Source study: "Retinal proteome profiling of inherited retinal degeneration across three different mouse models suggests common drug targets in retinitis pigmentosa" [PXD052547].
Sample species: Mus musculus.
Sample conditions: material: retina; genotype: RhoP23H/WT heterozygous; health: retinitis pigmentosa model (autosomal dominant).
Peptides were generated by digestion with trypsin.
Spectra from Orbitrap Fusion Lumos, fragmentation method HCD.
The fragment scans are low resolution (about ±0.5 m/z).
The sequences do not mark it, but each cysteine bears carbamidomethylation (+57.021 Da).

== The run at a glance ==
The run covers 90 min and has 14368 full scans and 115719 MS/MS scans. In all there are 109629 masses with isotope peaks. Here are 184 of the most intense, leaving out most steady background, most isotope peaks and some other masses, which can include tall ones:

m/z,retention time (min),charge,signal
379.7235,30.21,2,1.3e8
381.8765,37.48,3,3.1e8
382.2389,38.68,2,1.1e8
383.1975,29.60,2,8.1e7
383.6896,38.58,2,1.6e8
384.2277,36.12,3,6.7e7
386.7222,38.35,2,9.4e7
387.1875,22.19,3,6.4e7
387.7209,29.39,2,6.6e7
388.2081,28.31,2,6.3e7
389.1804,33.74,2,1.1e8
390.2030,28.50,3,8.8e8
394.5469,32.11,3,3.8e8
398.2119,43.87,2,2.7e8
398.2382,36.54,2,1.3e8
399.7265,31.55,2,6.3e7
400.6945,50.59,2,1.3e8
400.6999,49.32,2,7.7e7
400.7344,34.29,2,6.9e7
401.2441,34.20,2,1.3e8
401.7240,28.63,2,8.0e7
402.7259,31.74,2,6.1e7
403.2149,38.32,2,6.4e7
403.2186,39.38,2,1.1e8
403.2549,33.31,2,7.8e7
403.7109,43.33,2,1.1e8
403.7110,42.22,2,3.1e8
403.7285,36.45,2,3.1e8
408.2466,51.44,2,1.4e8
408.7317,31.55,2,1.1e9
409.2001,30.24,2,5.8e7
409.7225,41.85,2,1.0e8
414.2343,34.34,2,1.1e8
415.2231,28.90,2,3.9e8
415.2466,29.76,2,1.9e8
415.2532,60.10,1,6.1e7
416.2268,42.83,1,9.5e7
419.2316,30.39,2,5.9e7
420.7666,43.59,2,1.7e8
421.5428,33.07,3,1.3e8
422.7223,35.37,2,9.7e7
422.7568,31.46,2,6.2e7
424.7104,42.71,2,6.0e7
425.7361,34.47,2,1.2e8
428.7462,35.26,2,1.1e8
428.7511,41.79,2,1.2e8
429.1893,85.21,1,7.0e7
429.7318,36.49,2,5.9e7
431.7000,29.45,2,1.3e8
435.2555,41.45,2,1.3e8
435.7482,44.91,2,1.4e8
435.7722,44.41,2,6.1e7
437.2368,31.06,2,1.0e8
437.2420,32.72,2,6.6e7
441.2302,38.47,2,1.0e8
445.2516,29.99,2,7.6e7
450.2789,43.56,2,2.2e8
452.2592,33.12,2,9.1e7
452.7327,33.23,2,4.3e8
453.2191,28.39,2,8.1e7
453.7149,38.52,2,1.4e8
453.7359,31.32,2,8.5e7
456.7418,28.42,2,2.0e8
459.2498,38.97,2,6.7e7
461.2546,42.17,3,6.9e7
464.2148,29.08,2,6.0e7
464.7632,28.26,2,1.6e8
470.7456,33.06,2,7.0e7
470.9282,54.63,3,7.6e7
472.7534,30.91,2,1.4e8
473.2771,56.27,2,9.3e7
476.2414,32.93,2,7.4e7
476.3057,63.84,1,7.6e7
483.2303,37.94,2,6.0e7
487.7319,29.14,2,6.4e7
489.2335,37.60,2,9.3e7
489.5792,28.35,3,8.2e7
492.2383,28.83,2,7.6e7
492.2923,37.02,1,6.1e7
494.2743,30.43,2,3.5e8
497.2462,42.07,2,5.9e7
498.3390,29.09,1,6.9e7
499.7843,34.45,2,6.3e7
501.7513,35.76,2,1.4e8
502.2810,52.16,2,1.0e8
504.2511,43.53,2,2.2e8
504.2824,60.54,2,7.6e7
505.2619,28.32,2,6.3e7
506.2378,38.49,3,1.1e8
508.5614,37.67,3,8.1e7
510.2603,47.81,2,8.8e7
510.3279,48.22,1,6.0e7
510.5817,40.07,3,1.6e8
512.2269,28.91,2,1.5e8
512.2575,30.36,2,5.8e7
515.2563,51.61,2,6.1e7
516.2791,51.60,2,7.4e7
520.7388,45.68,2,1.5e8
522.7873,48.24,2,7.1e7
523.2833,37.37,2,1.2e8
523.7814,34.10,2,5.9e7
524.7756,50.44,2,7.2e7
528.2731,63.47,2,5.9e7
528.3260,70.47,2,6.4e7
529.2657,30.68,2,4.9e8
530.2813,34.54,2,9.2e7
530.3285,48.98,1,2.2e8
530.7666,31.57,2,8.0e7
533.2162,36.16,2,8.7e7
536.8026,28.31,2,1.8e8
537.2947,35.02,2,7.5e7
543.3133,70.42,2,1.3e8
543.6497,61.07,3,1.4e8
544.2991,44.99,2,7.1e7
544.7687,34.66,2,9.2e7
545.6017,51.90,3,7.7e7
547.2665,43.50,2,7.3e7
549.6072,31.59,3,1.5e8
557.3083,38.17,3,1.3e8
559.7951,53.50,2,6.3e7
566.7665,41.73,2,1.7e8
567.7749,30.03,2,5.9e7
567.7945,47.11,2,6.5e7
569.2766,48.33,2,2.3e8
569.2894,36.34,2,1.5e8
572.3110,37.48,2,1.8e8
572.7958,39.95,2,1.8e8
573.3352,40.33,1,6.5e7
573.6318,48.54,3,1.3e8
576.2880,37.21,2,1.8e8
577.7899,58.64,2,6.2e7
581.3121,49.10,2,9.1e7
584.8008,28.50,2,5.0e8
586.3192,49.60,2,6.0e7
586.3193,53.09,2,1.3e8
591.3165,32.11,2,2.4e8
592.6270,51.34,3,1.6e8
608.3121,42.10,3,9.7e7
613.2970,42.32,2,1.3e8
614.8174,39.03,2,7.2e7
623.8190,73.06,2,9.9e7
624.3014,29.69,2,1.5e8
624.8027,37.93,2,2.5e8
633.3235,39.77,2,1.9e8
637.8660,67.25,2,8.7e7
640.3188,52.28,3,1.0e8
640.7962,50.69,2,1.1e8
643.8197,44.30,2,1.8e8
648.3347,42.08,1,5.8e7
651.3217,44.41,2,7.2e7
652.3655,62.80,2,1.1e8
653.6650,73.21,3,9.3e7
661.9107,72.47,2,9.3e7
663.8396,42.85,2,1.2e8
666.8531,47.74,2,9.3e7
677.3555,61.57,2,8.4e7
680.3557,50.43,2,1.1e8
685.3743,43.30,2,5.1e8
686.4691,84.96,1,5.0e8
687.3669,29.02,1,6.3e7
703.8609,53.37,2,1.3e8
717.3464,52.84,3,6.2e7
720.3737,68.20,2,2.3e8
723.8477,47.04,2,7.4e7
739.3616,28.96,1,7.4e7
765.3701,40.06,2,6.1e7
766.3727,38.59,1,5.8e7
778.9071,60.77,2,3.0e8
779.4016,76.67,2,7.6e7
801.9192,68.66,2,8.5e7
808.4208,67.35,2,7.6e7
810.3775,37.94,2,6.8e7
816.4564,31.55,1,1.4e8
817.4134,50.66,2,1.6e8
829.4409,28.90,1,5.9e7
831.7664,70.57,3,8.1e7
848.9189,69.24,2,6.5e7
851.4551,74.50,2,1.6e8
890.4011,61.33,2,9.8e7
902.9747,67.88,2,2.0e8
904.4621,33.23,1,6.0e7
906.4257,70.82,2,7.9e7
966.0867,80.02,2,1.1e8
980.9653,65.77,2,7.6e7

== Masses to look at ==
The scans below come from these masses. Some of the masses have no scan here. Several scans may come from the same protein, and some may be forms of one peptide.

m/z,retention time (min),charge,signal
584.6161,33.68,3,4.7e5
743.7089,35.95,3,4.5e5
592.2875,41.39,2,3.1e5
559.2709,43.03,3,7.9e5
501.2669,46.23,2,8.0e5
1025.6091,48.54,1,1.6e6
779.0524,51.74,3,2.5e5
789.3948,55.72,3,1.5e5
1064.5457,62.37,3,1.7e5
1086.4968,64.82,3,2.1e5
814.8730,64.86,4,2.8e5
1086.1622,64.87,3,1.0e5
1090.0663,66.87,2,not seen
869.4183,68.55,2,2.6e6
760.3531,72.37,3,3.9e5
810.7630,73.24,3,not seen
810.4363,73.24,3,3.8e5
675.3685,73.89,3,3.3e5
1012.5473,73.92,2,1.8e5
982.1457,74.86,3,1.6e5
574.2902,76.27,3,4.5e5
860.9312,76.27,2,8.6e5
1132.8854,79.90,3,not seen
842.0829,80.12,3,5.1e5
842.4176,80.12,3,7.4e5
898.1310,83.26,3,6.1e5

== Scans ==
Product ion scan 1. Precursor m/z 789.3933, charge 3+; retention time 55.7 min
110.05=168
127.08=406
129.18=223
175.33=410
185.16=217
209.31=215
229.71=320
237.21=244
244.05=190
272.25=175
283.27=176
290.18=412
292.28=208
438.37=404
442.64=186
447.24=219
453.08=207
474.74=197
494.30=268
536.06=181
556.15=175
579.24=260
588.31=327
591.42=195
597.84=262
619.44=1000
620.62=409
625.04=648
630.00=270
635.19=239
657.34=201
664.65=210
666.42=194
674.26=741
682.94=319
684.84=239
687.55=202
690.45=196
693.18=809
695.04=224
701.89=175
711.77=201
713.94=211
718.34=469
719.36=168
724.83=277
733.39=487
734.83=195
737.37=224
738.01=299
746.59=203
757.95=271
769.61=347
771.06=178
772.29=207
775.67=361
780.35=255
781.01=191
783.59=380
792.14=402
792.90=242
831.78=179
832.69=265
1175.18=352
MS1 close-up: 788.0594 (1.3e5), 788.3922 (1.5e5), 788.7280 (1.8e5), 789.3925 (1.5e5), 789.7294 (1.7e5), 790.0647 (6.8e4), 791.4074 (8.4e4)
Candidate sequences:
1) HVGDLGNVTAGK(+43.01)DGVANVSIEDR | high, 90%
From: Superoxide dismutase [Cu-Zn] (Sod1, P08228)
Peak annotations:
mz,ion
175.33,y1
209.31,a2
237.21,b2
272.25,y2-H2O
290.18,y2
447.24,b9++
494.30,a5
579.24,b6
619.44,y5
620.62,y5 iso1
682.94,b14++
693.18,b7 or b21+++
701.89,y13++
718.34,y6
719.36,y6 iso1
737.37,y14++
783.59,precursor-H2O+++
832.69,y7

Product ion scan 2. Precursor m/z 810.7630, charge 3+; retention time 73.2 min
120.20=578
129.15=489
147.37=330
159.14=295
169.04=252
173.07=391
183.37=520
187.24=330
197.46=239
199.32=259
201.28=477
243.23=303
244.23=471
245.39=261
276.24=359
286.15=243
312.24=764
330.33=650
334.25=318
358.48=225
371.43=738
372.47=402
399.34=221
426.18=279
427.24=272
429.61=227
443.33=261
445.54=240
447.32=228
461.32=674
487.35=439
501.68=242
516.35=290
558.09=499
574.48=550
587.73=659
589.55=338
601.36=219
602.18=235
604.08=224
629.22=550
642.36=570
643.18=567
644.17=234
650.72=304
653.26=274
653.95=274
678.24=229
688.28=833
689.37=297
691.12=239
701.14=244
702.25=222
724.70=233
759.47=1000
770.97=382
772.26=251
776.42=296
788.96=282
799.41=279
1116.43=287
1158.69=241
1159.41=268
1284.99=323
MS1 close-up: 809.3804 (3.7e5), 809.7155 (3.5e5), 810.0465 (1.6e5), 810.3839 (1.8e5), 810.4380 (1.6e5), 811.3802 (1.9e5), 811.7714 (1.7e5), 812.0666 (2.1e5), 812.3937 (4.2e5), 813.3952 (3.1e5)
Candidate sequences:
1) ISELDAFLKEPALN(+0.98)EANLSNLK | low, 50%
2) ISELDAFLKEPALNEANLSNLK via the M+1 peak | very low, 30%
3) ISELDAFLKEPALNEAN(+0.98)LSNLK | very low, 5%
4) another sequence or form | very low, 15%
From: Proteasome activator complex subunit 1 (Psme1, P97371)
Peak annotations (first sequence):
mz,ion
120.20,imm F
129.15,y1-H2O
147.37,y1
173.07,a2
201.28,b2
312.24,b3-H2O
330.33,b3
443.33,b4
461.32,y4
574.48,y5
601.36,a6 or y16+++
629.22,b6
688.28,y6
689.37,y6 iso1
701.14,y19+++
759.47,y7
772.26,b14++
776.42,b7
1116.43,y10
1159.41,y21++

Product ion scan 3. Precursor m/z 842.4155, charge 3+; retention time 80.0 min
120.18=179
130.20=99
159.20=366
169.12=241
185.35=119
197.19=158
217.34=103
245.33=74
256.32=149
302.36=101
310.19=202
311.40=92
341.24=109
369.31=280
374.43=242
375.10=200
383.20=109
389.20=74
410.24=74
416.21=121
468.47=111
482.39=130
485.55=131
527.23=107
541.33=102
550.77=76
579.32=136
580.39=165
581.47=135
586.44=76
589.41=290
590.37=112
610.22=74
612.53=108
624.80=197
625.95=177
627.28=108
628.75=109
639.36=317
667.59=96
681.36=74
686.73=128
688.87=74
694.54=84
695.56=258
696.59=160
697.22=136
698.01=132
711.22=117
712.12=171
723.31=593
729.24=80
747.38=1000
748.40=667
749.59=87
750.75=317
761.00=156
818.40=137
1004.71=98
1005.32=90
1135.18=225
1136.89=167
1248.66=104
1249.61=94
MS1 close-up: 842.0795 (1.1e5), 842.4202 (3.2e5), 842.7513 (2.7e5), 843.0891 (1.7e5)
Candidate sequences:
1) Q(+0.98)KEFFDVWPVLMGEAPAYSGPR | low, 50%
2) QKEFFDVWPVLMGEAPAYSGPR via the M+1 peak | very low, 35%
The extra dalton could be deamidation or an isotope peak.
From: Rod cGMP-specific 3',5'-cyclic phosphodiesterase subunit alpha (Pde6a, P27664)
Peak annotations (first sequence):
mz,ion
120.18,imm F
159.20,imm W
341.24,b5++
374.43,y7++
416.21,y4
541.33,b8++
579.32,y5
624.80,y12++
639.36,b10++
681.36,b5
723.31,y14++
747.38,y7
818.40,y8
1004.71,y10
1248.66,y12
1249.61,y12 iso1

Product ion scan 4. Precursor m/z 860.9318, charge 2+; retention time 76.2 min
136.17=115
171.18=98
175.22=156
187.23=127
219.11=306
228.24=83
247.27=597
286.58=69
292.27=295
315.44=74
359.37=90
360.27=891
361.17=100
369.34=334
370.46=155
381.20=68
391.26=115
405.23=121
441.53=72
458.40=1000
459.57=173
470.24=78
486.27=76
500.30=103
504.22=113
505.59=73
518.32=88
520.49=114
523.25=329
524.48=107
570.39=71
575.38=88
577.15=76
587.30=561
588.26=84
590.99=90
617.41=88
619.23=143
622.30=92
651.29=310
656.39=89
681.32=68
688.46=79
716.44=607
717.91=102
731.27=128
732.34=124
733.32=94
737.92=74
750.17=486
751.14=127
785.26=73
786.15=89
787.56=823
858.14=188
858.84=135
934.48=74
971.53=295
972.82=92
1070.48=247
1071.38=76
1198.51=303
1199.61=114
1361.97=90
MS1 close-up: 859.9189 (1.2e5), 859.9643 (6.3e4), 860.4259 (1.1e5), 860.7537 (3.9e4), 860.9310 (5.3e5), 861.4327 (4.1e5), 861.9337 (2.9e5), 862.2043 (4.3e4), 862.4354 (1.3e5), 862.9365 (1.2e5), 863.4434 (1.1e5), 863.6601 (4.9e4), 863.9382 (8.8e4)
Candidate sequences:
1) DMLYQVLAAEEPSVR | very high, 99%
From: Sepiapterin reductase (Spr, Q64105)
Peak annotations:
mz,ion
136.17,imm Y
175.22,y1
219.11,a2
247.27,b2
360.27,b3
458.40,y4
459.57,y4 iso1
486.27,y9++
523.25,b4
570.39,y5-NH3
587.30,y5
588.26,y5 iso1
590.99,y11-H2O++
651.29,b5
681.32,y12++
716.44,y6
737.92,y13++
750.17,b6
751.14,b6 iso1
787.56,y7
934.48,b8
971.53,y9
1070.48,y10
1071.38,y10 iso1
1198.51,y11
1199.61,y11 iso1
1361.97,y12

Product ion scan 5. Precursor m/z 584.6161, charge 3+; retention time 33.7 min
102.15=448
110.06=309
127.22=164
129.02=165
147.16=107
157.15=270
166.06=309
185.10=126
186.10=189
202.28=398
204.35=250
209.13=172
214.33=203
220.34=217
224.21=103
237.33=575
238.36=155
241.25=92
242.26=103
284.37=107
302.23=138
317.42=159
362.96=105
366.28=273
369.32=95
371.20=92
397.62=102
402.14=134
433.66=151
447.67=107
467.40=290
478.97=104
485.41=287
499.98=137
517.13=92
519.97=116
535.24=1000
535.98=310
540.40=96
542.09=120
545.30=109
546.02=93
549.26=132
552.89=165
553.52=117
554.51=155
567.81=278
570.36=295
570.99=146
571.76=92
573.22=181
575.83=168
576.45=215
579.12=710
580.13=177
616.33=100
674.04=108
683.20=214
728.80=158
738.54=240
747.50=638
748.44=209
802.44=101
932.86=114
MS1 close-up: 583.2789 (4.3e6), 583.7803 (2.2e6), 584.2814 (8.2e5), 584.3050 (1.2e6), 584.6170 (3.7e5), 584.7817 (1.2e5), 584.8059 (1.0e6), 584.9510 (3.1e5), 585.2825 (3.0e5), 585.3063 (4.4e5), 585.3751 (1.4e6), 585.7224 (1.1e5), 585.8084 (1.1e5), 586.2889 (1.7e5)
Candidate sequences: no confident match

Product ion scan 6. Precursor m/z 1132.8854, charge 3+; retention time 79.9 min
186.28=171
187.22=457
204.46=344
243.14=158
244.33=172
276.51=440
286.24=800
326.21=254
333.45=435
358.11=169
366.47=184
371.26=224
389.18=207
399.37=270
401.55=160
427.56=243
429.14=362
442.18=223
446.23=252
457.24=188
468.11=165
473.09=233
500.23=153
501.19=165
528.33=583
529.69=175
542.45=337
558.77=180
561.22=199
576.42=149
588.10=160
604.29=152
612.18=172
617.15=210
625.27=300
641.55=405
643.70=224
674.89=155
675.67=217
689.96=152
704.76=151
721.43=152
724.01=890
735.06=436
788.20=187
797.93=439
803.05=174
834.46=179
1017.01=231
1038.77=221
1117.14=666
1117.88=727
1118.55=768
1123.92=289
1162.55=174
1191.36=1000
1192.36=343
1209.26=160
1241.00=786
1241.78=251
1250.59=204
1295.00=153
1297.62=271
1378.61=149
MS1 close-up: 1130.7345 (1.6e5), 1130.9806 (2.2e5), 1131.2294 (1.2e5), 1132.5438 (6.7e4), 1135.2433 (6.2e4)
Candidate sequences:
1) DAVLEDCLVM(+15.99)PDSEIVFPLDMGVVGHVAHSK via the M+1 peak | very high, 99%
From: Rod cGMP-specific 3',5'-cyclic phosphodiesterase subunit alpha (Pde6a, P27664)
Peak annotations:
mz,ion
186.28,y3++
187.22,b2
286.24,b3
371.26,y3
399.37,b4
442.18,y4
528.33,b5
625.27,b6-H2O
674.89,y19+++
675.67,y13++
724.01,y14++
834.46,y8
1117.88,y21++
1162.55,b10
1191.36,y22++
1241.00,y23++
1297.62,y24++

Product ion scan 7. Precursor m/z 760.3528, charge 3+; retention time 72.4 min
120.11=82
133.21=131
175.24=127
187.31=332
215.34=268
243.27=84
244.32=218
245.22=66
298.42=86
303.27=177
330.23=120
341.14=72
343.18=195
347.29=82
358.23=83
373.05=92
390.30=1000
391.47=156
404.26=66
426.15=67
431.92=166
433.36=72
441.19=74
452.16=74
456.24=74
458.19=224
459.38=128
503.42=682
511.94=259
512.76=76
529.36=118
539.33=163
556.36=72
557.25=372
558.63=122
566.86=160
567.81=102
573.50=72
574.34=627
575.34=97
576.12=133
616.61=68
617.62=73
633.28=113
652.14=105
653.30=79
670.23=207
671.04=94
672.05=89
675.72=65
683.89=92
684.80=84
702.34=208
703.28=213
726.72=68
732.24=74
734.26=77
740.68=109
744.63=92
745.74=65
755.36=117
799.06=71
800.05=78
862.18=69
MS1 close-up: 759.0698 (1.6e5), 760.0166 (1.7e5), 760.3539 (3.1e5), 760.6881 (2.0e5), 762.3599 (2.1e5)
Candidate sequences:
1) TLDQVLEDVDQCCQALSQR via the M+1 peak | high, 90%
From: Metaxin-2 (Mtx2, O88441)
Peak annotations:
mz,ion
175.24,y1
187.31,a2
215.34,b2
303.27,y2
330.23,b3
390.30,y3
391.47,y3 iso1
431.92,y7++
441.19,b4-NH3
458.19,b4
503.42,y4
511.94,y8++
529.36,a5
539.33,b5-H2O
557.25,b5
574.34,y5
575.34,y5 iso1
576.12,y9++
633.28,y10++
702.34,y6
740.68,y12++

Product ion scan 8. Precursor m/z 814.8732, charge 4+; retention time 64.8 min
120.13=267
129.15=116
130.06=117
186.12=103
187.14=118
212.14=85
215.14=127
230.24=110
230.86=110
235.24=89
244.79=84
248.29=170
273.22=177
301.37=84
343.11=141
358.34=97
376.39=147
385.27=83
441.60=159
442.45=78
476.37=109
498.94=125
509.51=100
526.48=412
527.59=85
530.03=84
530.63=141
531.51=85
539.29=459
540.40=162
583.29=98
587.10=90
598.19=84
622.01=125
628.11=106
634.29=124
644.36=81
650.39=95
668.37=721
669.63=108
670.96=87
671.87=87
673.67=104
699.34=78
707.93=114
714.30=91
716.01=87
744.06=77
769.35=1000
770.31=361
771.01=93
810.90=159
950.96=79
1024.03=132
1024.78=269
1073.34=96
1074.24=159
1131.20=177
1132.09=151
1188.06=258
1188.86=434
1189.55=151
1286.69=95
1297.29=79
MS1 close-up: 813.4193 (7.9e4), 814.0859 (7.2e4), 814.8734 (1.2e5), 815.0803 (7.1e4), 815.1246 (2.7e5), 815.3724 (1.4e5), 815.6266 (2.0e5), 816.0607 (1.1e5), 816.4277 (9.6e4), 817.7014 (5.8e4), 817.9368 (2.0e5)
Candidate sequences:
1) KIANVPNTEEDEHFCDFVDNLTEYQTK | high, 90%
From: Rod cGMP-specific 3',5'-cyclic phosphodiesterase subunit alpha (Pde6a, P27664)
Peak annotations:
mz,ion
120.13,imm F
129.15,y1-H2O
230.24,y2-H2O
248.29,y2
358.34,y3-H2O
376.39,y3
385.27,y6++
498.94,y8++
526.48,b5
527.59,b5 iso1
539.29,y4
540.40,y4 iso1
650.39,y5-H2O
668.37,y5
670.96,b12++
769.35,y6
770.31,y6 iso1
1131.20,b19++
1188.06,b20++

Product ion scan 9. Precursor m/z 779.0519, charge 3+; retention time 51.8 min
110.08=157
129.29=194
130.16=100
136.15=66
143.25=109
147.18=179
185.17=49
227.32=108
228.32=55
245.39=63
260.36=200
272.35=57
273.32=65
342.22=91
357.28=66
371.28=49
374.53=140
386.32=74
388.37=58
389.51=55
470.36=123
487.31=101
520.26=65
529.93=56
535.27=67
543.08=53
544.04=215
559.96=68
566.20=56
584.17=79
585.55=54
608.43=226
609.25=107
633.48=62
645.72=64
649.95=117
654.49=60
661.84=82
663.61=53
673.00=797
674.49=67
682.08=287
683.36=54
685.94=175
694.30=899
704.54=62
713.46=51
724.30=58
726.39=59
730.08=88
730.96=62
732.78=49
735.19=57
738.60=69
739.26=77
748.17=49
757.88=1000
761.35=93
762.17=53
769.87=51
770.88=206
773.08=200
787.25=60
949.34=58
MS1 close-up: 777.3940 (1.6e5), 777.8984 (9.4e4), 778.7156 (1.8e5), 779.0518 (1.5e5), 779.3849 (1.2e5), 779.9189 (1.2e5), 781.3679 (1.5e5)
Candidate sequences:
1) TREGNDLYHEM(+15.99)IESGVINLK via the M+1 peak | high, 90%
From: ATP synthase F(1) complex catalytic subunit beta, mitochondrial (Atp5f1b, P56480)
Peak annotations:
mz,ion
110.08,imm H
136.15,imm Y
147.18,y1
260.36,y2
470.36,y4-NH3
487.31,y4
544.04,b9++
608.43,b10++
673.00,b11-H2O++
682.08,b11++
713.46,y7-NH3
738.60,b12++
773.08,precursor-H2O+++
949.34,b8

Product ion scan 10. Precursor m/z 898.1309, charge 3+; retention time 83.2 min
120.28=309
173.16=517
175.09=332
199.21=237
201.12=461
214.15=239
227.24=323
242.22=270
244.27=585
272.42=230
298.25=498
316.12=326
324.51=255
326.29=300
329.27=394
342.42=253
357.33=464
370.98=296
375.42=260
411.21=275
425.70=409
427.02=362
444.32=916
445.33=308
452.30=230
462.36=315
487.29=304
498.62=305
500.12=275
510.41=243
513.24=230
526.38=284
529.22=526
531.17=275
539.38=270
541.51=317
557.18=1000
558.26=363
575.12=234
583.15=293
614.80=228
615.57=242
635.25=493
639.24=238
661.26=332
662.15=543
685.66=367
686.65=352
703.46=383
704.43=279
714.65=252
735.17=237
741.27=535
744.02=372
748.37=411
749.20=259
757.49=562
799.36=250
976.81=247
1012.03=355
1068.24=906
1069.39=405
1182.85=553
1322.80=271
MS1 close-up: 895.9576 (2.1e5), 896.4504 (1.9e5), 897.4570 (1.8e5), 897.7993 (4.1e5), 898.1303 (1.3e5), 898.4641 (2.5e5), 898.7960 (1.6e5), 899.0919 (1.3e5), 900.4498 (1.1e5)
Candidate sequences:
1) SLQDIIAILGM(+15.99)DELSEEDKLTVSR via the M+1 peak | very low, 35%
2) another sequence or form | moderate, 65%
From: ATP synthase F(1) complex catalytic subunit beta, mitochondrial (Atp5f1b, P56480), if the peptide is right
Peak annotations:
mz,ion
173.16,a2
175.09,y1
201.12,b2
329.27,b3
444.32,b4
445.33,b4 iso1
462.36,y4
557.18,b5
558.26,b5 iso1
575.12,y5
639.24,y11++
703.46,y6
741.27,b7
799.36,b15-H2O++
1068.24,y19++

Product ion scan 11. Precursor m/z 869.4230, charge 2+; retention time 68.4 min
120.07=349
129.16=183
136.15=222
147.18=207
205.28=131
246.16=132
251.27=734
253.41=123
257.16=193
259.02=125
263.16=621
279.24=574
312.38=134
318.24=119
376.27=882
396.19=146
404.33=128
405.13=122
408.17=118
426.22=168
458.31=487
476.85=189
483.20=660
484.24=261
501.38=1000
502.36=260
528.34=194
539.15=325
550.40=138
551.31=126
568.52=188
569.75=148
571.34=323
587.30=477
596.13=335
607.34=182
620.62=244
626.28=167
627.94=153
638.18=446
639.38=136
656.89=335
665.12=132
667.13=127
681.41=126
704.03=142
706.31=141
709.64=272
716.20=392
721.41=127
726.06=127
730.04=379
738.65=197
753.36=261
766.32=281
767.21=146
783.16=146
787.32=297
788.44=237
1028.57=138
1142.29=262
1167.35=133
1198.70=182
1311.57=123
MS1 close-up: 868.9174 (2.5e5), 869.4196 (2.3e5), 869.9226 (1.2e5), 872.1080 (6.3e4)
Candidate sequences:
1) DM(+15.99)LYQVLAAEEPSVR via the M+1 peak | high, 85%
2) DYFGLLFQDHPEQK via the M+1 peak | very low, 5%
From: Sepiapterin reductase (Spr, Q64105)
Peak annotations (first sequence):
mz,ion
136.15,imm Y
257.16,y2-NH3
263.16,b2
376.27,b3
458.31,y4
539.15,b4
587.30,y5
667.13,b5
681.41,y12++
716.20,y6
766.32,b6
767.21,b6 iso1
787.32,y7
1198.70,y11

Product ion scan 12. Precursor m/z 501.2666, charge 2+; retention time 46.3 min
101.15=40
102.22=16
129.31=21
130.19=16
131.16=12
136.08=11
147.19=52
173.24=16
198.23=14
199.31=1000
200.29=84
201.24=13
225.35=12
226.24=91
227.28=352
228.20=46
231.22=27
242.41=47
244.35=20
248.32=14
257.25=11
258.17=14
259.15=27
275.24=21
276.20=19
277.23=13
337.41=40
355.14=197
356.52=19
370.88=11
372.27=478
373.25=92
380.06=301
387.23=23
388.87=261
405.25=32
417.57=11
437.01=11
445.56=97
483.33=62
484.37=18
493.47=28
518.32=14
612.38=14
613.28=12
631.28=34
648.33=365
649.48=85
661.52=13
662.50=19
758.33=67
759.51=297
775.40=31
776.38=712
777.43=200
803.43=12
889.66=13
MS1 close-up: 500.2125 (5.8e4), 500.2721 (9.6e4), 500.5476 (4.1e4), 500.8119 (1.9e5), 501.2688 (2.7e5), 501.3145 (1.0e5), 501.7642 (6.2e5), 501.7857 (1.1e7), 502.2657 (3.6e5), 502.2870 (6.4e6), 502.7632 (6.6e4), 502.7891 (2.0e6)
Candidate sequences:
1) TASELQQPK | moderate, 80%
2) QNQELLEK | very low, 10%
The fragments do not clearly separate these candidates.
From: PDZ domain containing RING finger 4 (Pdzrn4, E9PUZ9), if the peptide is right
Peak annotations (first sequence):
mz,ion
129.31,y1-H2O
147.19,y1
226.24,y2-H2O
244.35,y2
355.14,y3-NH3
372.27,y3
373.25,y3 iso1
483.33,y4-NH3
758.33,b7

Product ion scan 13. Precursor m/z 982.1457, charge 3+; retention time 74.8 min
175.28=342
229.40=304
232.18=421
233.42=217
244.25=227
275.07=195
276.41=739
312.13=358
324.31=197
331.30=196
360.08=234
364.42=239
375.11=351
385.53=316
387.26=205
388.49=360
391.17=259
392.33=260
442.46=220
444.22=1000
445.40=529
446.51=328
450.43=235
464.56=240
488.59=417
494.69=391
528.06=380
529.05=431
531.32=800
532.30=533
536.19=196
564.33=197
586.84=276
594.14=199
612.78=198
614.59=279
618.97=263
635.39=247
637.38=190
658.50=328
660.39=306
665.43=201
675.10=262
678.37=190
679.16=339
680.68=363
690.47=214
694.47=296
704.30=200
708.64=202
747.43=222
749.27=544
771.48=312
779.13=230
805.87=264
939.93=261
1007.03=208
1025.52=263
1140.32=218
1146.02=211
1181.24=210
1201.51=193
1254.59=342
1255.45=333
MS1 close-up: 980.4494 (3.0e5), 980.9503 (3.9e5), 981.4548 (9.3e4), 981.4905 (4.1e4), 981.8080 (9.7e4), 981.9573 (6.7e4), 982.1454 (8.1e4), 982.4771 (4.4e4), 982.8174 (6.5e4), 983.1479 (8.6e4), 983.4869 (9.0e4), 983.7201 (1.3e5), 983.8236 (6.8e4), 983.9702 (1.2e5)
Candidate sequences:
1) QPAAVHALIDETQNCDDIAMNFLVTR via the M+2 peak | high, 90%
From: Exostosin-like 2 (Extl2, Q9ES89)
Peak annotations:
mz,ion
175.28,y1
276.41,y2
450.43,b5-NH3
488.59,y4
635.39,y5
679.16,b13-H2O++
749.27,y6
939.93,b17++

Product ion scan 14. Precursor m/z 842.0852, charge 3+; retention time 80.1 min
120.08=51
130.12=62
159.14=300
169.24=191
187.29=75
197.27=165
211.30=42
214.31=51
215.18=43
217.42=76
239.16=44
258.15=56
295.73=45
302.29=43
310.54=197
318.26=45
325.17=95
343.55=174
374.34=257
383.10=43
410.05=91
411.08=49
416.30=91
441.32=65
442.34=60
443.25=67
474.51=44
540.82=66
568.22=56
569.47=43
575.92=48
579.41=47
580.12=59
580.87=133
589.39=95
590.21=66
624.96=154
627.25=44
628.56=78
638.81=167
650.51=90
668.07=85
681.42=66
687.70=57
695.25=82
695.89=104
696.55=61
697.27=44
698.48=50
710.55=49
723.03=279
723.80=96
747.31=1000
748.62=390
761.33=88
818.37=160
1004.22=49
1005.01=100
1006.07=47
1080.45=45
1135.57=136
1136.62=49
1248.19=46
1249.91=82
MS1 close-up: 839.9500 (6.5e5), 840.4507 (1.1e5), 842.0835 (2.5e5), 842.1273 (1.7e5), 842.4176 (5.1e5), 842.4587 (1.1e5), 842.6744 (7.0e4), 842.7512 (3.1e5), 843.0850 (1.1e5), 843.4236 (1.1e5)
Candidate sequences:
1) QKEFFDVWPVLMGEAPAYSGPR | very high, 99%
From: Rod cGMP-specific 3',5'-cyclic phosphodiesterase subunit alpha (Pde6a, P27664)
Peak annotations:
mz,ion
120.08,imm F
159.14,imm W
239.16,b2-H2O
374.34,y7++
410.05,y8++
416.30,y4
474.51,y9++
540.82,b8++
568.22,y11++
579.41,y5
589.39,b9++
624.96,y12++
638.81,b10++
650.51,y6
695.25,b11++
723.03,y14++
747.31,y7
761.33,b12++
818.37,y8
1080.45,b8
1135.57,y11
1136.62,y11 iso1

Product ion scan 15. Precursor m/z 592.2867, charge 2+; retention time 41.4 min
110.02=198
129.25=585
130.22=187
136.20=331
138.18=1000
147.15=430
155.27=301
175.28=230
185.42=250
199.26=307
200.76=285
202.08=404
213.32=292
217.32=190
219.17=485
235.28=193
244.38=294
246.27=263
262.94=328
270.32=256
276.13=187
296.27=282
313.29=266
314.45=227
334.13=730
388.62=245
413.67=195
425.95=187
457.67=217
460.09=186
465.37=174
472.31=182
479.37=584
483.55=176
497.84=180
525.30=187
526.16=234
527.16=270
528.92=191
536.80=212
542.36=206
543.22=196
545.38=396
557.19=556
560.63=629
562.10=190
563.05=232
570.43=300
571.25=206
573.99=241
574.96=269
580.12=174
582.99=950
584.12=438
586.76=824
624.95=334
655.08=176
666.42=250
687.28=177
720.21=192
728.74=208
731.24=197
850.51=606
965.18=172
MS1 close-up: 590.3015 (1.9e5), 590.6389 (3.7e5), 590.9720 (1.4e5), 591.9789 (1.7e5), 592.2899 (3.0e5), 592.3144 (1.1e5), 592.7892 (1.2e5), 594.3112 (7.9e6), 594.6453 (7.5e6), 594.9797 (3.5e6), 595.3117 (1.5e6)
Candidate sequences:
1) AM(+15.99)DPSGSLYVK | very high, 99%
From: Retinol dehydrogenase (Rdh8, D3Z6W3)
Peak annotations:
mz,ion
129.25,y1-H2O
136.20,imm Y
147.15,y1
219.17,b2
246.27,y2
334.13,b3
425.95,y8++
483.55,y9++
557.19,b6-H2O or y10++
582.99,precursor-H2O++
666.42,y6
850.51,y8

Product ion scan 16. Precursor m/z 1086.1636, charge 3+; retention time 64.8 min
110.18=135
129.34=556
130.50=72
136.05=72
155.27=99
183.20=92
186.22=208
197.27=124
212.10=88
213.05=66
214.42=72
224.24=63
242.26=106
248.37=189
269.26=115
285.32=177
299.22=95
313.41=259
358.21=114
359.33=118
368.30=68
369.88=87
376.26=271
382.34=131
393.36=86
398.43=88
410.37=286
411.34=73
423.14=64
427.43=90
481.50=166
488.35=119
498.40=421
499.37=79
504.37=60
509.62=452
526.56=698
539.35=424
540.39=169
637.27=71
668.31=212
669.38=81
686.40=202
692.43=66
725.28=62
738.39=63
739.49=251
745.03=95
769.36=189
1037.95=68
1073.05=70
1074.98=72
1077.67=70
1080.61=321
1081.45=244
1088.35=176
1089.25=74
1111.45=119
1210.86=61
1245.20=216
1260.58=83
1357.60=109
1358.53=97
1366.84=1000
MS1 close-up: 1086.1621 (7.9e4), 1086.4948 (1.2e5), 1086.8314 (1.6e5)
Same neutral mass as scan 8, in a different charge state and at about the same time. Shared peaks include that scan's b5, y2, y3, y4, y5 and y6.
Candidate sequences:
1) KIANVPNTEEDEHFCDFVDNLTEYQTK | very high, 99%
From: Rod cGMP-specific 3',5'-cyclic phosphodiesterase subunit alpha (Pde6a, P27664)
Peak annotations:
mz,ion
110.18,imm H
129.34,y1-H2O
136.05,imm Y
224.24,b2-H2O
242.26,b2
248.37,y2
285.32,a3
313.41,b3
358.21,y3-H2O
359.33,y3-NH3
376.26,y3
410.37,b4-NH3
411.34,b4-NH3 iso1
427.43,b4
498.40,a5
526.56,b5
539.35,y4
540.39,y4 iso1
668.31,y5
669.38,y5 iso1
739.49,b13++
769.36,y6
1080.61,precursor-H2O+++
1111.45,y9
1260.58,y20++
1357.60,y11
1358.53,y11 iso1

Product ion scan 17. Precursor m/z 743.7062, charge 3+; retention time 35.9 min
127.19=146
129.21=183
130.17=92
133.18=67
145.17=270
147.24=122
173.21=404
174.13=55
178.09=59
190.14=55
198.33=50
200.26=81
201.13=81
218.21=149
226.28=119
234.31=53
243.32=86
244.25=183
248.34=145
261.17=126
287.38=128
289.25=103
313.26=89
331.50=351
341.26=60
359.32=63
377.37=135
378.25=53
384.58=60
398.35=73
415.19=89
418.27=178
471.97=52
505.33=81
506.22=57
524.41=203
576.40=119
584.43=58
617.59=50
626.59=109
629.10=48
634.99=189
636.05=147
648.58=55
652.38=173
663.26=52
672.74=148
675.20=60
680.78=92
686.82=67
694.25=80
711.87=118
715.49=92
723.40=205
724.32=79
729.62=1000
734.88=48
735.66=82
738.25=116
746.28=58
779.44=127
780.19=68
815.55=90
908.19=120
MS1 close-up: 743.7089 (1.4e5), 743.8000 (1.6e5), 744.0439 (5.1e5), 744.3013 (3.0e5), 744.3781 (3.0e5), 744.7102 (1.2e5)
Candidate sequences:
1) TAAK(+43.01)GEATAERPGEAAVASSPSK | high, 90%
From: Myristoylated alanine-rich C-kinase substrate (Marcks, P26645)
Peak annotations:
mz,ion
129.21,y1-H2O
145.17,a2
147.24,y1
173.21,b2
226.28,b3-H2O
234.31,y2
244.25,b3
313.26,y3-H2O
331.50,y3
398.35,b4-NH3
415.19,b4
418.27,y4
505.33,y5
576.40,y6
584.43,b6-NH3
629.10,y13++
779.44,y16++
908.19,y19++

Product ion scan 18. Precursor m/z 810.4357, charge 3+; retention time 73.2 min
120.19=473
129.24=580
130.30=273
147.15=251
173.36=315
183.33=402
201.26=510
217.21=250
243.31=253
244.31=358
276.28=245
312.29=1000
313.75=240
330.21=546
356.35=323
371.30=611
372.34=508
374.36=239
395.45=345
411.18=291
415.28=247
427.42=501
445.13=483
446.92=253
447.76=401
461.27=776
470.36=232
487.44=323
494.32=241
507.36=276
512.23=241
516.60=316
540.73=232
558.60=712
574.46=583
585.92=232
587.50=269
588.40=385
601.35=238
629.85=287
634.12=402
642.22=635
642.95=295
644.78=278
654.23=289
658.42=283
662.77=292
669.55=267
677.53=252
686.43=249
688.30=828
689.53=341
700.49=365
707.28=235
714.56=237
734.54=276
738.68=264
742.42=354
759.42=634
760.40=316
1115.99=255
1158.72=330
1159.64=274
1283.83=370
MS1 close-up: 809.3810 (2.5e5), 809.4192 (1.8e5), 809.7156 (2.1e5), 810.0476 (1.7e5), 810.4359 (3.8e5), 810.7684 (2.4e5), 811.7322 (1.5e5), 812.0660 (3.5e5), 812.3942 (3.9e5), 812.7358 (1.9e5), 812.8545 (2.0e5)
Candidate sequences:
1) ISELDAFLKEPALNEANLSNLK | very high, 99%
From: Proteasome activator complex subunit 1 (Psme1, P97371)
Peak annotations:
mz,ion
120.19,imm F
129.24,y1-H2O
147.15,y1
173.36,a2
201.26,b2
243.31,y2-NH3
330.21,b3
356.35,y3-H2O
374.36,y3
415.28,a4
461.27,y4
558.60,y10++ or b5
574.46,y5
601.35,y16+++ or a6
642.22,y12++
688.30,y6
707.28,y13++
714.56,b13++
759.42,y7
760.40,y7 iso1
1158.72,y21++
1283.83,y12

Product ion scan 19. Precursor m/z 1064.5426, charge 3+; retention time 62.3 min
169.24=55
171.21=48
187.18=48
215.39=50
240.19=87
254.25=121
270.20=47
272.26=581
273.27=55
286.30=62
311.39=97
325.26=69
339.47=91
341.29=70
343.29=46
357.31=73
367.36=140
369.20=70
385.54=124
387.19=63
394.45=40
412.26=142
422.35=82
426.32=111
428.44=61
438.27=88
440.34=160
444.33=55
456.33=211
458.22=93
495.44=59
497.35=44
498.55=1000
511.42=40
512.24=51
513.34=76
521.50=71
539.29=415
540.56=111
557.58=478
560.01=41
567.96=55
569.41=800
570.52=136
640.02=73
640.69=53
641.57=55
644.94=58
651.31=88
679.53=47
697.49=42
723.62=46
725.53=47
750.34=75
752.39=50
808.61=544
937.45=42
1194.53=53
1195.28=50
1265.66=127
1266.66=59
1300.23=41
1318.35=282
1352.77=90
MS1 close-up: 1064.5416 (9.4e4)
Candidate sequences:
1) AVTIATPATAAPAAVSAATTTSAQEEPAAAPEPR via the M+1 peak | moderate, 80%
2) another sequence or form | very low, 20%
From: Serine/arginine repetitive matrix protein 1 (Srrm1, Q52KI8), if the peptide is right
Peak annotations:
mz,ion
171.21,b2
254.25,b3-H2O or y2-H2O
272.26,y2 or b3
357.31,a4
367.36,b4-H2O
385.54,b4
438.27,b5-H2O
456.33,b5
498.55,y4
539.29,b6-H2O
557.58,b6
569.41,y5
570.52,y5 iso1
725.53,b8
808.61,y8
937.45,y9
1194.53,y11
1265.66,y12
1266.66,y12 iso1
1352.77,y13

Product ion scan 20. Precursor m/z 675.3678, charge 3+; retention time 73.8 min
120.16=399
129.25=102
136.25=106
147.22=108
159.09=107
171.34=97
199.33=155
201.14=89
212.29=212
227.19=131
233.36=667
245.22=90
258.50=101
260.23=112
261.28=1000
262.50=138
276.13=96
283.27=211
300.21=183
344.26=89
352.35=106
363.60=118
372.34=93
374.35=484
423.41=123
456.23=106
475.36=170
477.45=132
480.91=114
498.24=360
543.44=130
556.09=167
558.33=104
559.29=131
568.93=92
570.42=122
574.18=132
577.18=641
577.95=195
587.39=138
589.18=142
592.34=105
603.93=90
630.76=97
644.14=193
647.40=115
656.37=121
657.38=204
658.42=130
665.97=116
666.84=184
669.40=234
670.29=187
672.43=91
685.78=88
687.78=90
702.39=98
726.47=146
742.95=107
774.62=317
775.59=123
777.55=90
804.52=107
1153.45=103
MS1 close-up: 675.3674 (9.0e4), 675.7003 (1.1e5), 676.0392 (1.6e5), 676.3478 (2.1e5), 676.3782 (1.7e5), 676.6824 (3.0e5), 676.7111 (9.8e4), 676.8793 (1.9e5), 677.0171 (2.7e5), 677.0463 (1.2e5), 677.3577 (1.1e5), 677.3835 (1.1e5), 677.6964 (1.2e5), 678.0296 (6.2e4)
Candidate sequences:
1) FLIPNASQPESK(+43.01)VFYLK | high, 90%
From: 14-3-3 protein zeta/delta (Ywhaz, P63101)
Peak annotations:
mz,ion
120.16,imm F
129.25,y1-H2O
136.25,imm Y
147.22,y1
212.29,y3++
233.36,a2
260.23,y2
261.28,b2
374.35,b3
423.41,y3
480.91,y12+++
570.42,y4
577.18,y9++
656.37,b6
669.40,y5
726.47,b7-NH3
777.55,y13++

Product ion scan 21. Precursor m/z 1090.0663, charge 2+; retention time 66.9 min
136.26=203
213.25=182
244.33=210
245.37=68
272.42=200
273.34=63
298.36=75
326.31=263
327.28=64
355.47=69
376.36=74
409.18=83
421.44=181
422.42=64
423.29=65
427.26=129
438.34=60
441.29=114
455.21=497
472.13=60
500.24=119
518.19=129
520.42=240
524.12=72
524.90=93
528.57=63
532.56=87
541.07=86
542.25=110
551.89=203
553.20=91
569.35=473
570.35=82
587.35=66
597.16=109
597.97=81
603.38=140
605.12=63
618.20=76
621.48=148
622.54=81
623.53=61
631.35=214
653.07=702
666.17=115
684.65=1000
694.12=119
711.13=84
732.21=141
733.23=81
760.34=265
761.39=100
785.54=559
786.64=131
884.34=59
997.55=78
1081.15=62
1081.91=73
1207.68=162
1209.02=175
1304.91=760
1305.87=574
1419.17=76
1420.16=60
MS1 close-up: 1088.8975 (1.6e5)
Candidate sequences:
1) AAYPDLEN(+0.98)PPLIVTPSQQPK | high, 95%
From: Arginine--tRNA ligase, cytoplasmic (Rars1, Q9D0I9)
Peak annotations:
mz,ion
136.26,imm Y
244.33,y2
355.47,y3-NH3
500.24,y4 or b5-H2O
518.19,b5
569.35,y5-H2O
570.35,y5-H2O iso1
587.35,y5
603.38,a6
631.35,b6
653.07,y12++
684.65,y6
760.34,b7
761.39,b7 iso1
785.54,y7
786.64,y7 iso1
884.34,y8
997.55,y9
1081.15,precursor-H2O++
1207.68,y11
1304.91,y12
1305.87,y12 iso1

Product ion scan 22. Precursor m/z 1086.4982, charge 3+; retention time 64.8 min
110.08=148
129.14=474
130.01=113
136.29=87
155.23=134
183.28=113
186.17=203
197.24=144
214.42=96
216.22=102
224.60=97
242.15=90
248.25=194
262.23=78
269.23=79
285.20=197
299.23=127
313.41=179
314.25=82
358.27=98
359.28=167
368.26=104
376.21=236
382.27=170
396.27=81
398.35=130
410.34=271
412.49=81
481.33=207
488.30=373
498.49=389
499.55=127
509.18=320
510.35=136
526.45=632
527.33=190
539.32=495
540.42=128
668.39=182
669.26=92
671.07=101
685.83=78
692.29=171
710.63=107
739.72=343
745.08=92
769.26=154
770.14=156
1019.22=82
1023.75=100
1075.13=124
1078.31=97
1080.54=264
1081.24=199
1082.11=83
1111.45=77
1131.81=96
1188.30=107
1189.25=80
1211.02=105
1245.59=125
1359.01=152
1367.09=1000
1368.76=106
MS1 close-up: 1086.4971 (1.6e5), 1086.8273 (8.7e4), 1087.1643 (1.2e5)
Candidate sequences:
1) KIANVPNTEEDEHFCDFVDNLTEYQTK via the M+1 peak | moderate, 70%
2) KIAN(+0.98)VPNTEEDEHFCDFVDNLTEYQTK | very low, 10%
3) KIANVPN(+0.98)TEEDEHFCDFVDNLTEYQTK | very low, 5%
4) another sequence or form | very low, 15%
From: Rod cGMP-specific 3',5'-cyclic phosphodiesterase subunit alpha (Pde6a, P27664)
Peak annotations (first sequence):
mz,ion
110.08,imm H
129.14,y1-H2O
136.29,imm Y
214.42,b4++ or a2
242.15,b2
248.25,y2
285.20,a3
313.41,b3
358.27,y3-H2O
359.28,y3-NH3
376.21,y3
410.34,b4-NH3
498.49,a5 or y8++
526.45,b5
527.33,b5 iso1
539.32,y4
540.42,y4 iso1
668.39,y5
669.26,y5 iso1
671.07,b12++
739.72,b13++
769.26,y6
1023.75,y16++
1080.54,precursor-H2O+++
1081.24,y17++
1111.45,y9
1188.30,b20++

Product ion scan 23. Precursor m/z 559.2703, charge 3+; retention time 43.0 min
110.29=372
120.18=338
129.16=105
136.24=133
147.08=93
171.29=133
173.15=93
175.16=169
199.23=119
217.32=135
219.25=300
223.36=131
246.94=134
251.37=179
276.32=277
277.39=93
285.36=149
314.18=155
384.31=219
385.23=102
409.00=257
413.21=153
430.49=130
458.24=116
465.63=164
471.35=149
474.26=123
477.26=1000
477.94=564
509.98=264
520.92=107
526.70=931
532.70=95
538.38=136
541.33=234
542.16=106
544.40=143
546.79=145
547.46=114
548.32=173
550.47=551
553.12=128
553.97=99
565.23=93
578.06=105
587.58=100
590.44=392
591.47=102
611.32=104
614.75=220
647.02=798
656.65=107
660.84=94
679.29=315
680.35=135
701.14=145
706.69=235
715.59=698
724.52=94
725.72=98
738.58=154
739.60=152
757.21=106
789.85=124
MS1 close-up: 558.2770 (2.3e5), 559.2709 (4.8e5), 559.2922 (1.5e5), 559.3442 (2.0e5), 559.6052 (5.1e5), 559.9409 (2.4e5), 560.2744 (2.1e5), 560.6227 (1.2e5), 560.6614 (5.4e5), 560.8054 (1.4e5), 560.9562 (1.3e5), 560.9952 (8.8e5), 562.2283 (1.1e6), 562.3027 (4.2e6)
Candidate sequences:
1) VFHLSYLHNCETR | very high, 99%
From: Rod cGMP-specific 3',5'-cyclic phosphodiesterase subunit alpha (Pde6a, P27664)
Peak annotations:
mz,ion
110.29,imm H
120.18,imm F
136.24,imm Y
175.16,y1
219.25,a2
276.32,y2
384.31,b3
409.00,y6++
477.26,y11+++
526.70,y12+++
546.79,y8++
565.23,y4
590.44,y9++
647.02,y10++
679.29,y5
680.35,y5 iso1
701.14,b11++
715.59,y11++

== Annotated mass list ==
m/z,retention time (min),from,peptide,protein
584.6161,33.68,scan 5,unlabelled,-
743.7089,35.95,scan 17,TAAK(+43.01)GEATAERPGEAAVASSPSK,Marcks
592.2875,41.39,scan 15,AM(+15.99)DPSGSLYVK,Rdh8
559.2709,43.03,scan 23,VFHLSYLHNCETR,Pde6a
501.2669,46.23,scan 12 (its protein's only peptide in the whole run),TASELQQPK (uncertain),"Pdzrn4, if the peptide is right (rests on one peptide)"
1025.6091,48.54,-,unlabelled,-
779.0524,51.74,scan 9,TREGNDLYHEM(+15.99)IESGVINLK via the M+1 peak,Atp5f1b
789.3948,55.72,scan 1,HVGDLGNVTAGK(+43.01)DGVANVSIEDR,Sod1
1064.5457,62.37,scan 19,AVTIATPATAAPAAVSAATTTSAQEEPAAAPEPR via the M+1 peak (uncertain),"Srrm1, if the peptide is right"
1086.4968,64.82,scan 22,KIANVPNTEEDEHFCDFVDNLTEYQTK via the M+1 peak (modification uncertain),Pde6a
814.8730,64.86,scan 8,KIANVPNTEEDEHFCDFVDNLTEYQTK,Pde6a
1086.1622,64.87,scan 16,KIANVPNTEEDEHFCDFVDNLTEYQTK,Pde6a
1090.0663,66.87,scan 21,AAYPDLEN(+0.98)PPLIVTPSQQPK,Rars1
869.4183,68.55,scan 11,DM(+15.99)LYQVLAAEEPSVR via the M+1 peak,Spr
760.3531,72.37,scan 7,TLDQVLEDVDQCCQALSQR via the M+1 peak,Mtx2
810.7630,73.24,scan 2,ISELDAFLKEPALN(+0.98)EANLSNLK (modification uncertain),Psme1
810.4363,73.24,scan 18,ISELDAFLKEPALNEANLSNLK,Psme1
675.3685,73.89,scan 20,FLIPNASQPESK(+43.01)VFYLK,Ywhaz
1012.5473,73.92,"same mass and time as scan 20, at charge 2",FLIPNASQPESK(+43.01)VFYLK,Ywhaz
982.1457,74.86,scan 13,QPAAVHALIDETQNCDDIAMNFLVTR via the M+2 peak,Extl2
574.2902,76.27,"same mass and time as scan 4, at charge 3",DMLYQVLAAEEPSVR,Spr
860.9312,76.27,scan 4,DMLYQVLAAEEPSVR,Spr
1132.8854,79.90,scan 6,DAVLEDCLVM(+15.99)PDSEIVFPLDMGVVGHVAHSK via the M+1 peak,Pde6a
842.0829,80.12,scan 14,QKEFFDVWPVLMGEAPAYSGPR,Pde6a
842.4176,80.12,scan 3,Q(+0.98)KEFFDVWPVLMGEAPAYSGPR (uncertain),Pde6a
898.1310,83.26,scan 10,SLQDIIAILGM(+15.99)DELSEEDKLTVSR via the M+1 peak (only a guess),"Atp5f1b, if the peptide is right"

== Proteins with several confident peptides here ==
- Scans 3, 6, 8, 14, 16, 22 and 23: 4 peptides of Rod cGMP-specific 3',5'-cyclic phosphodiesterase subunit alpha (Pde6a, P27664). These scans cover residues 118-175, 224-236 and 285-306 of its 859 residues.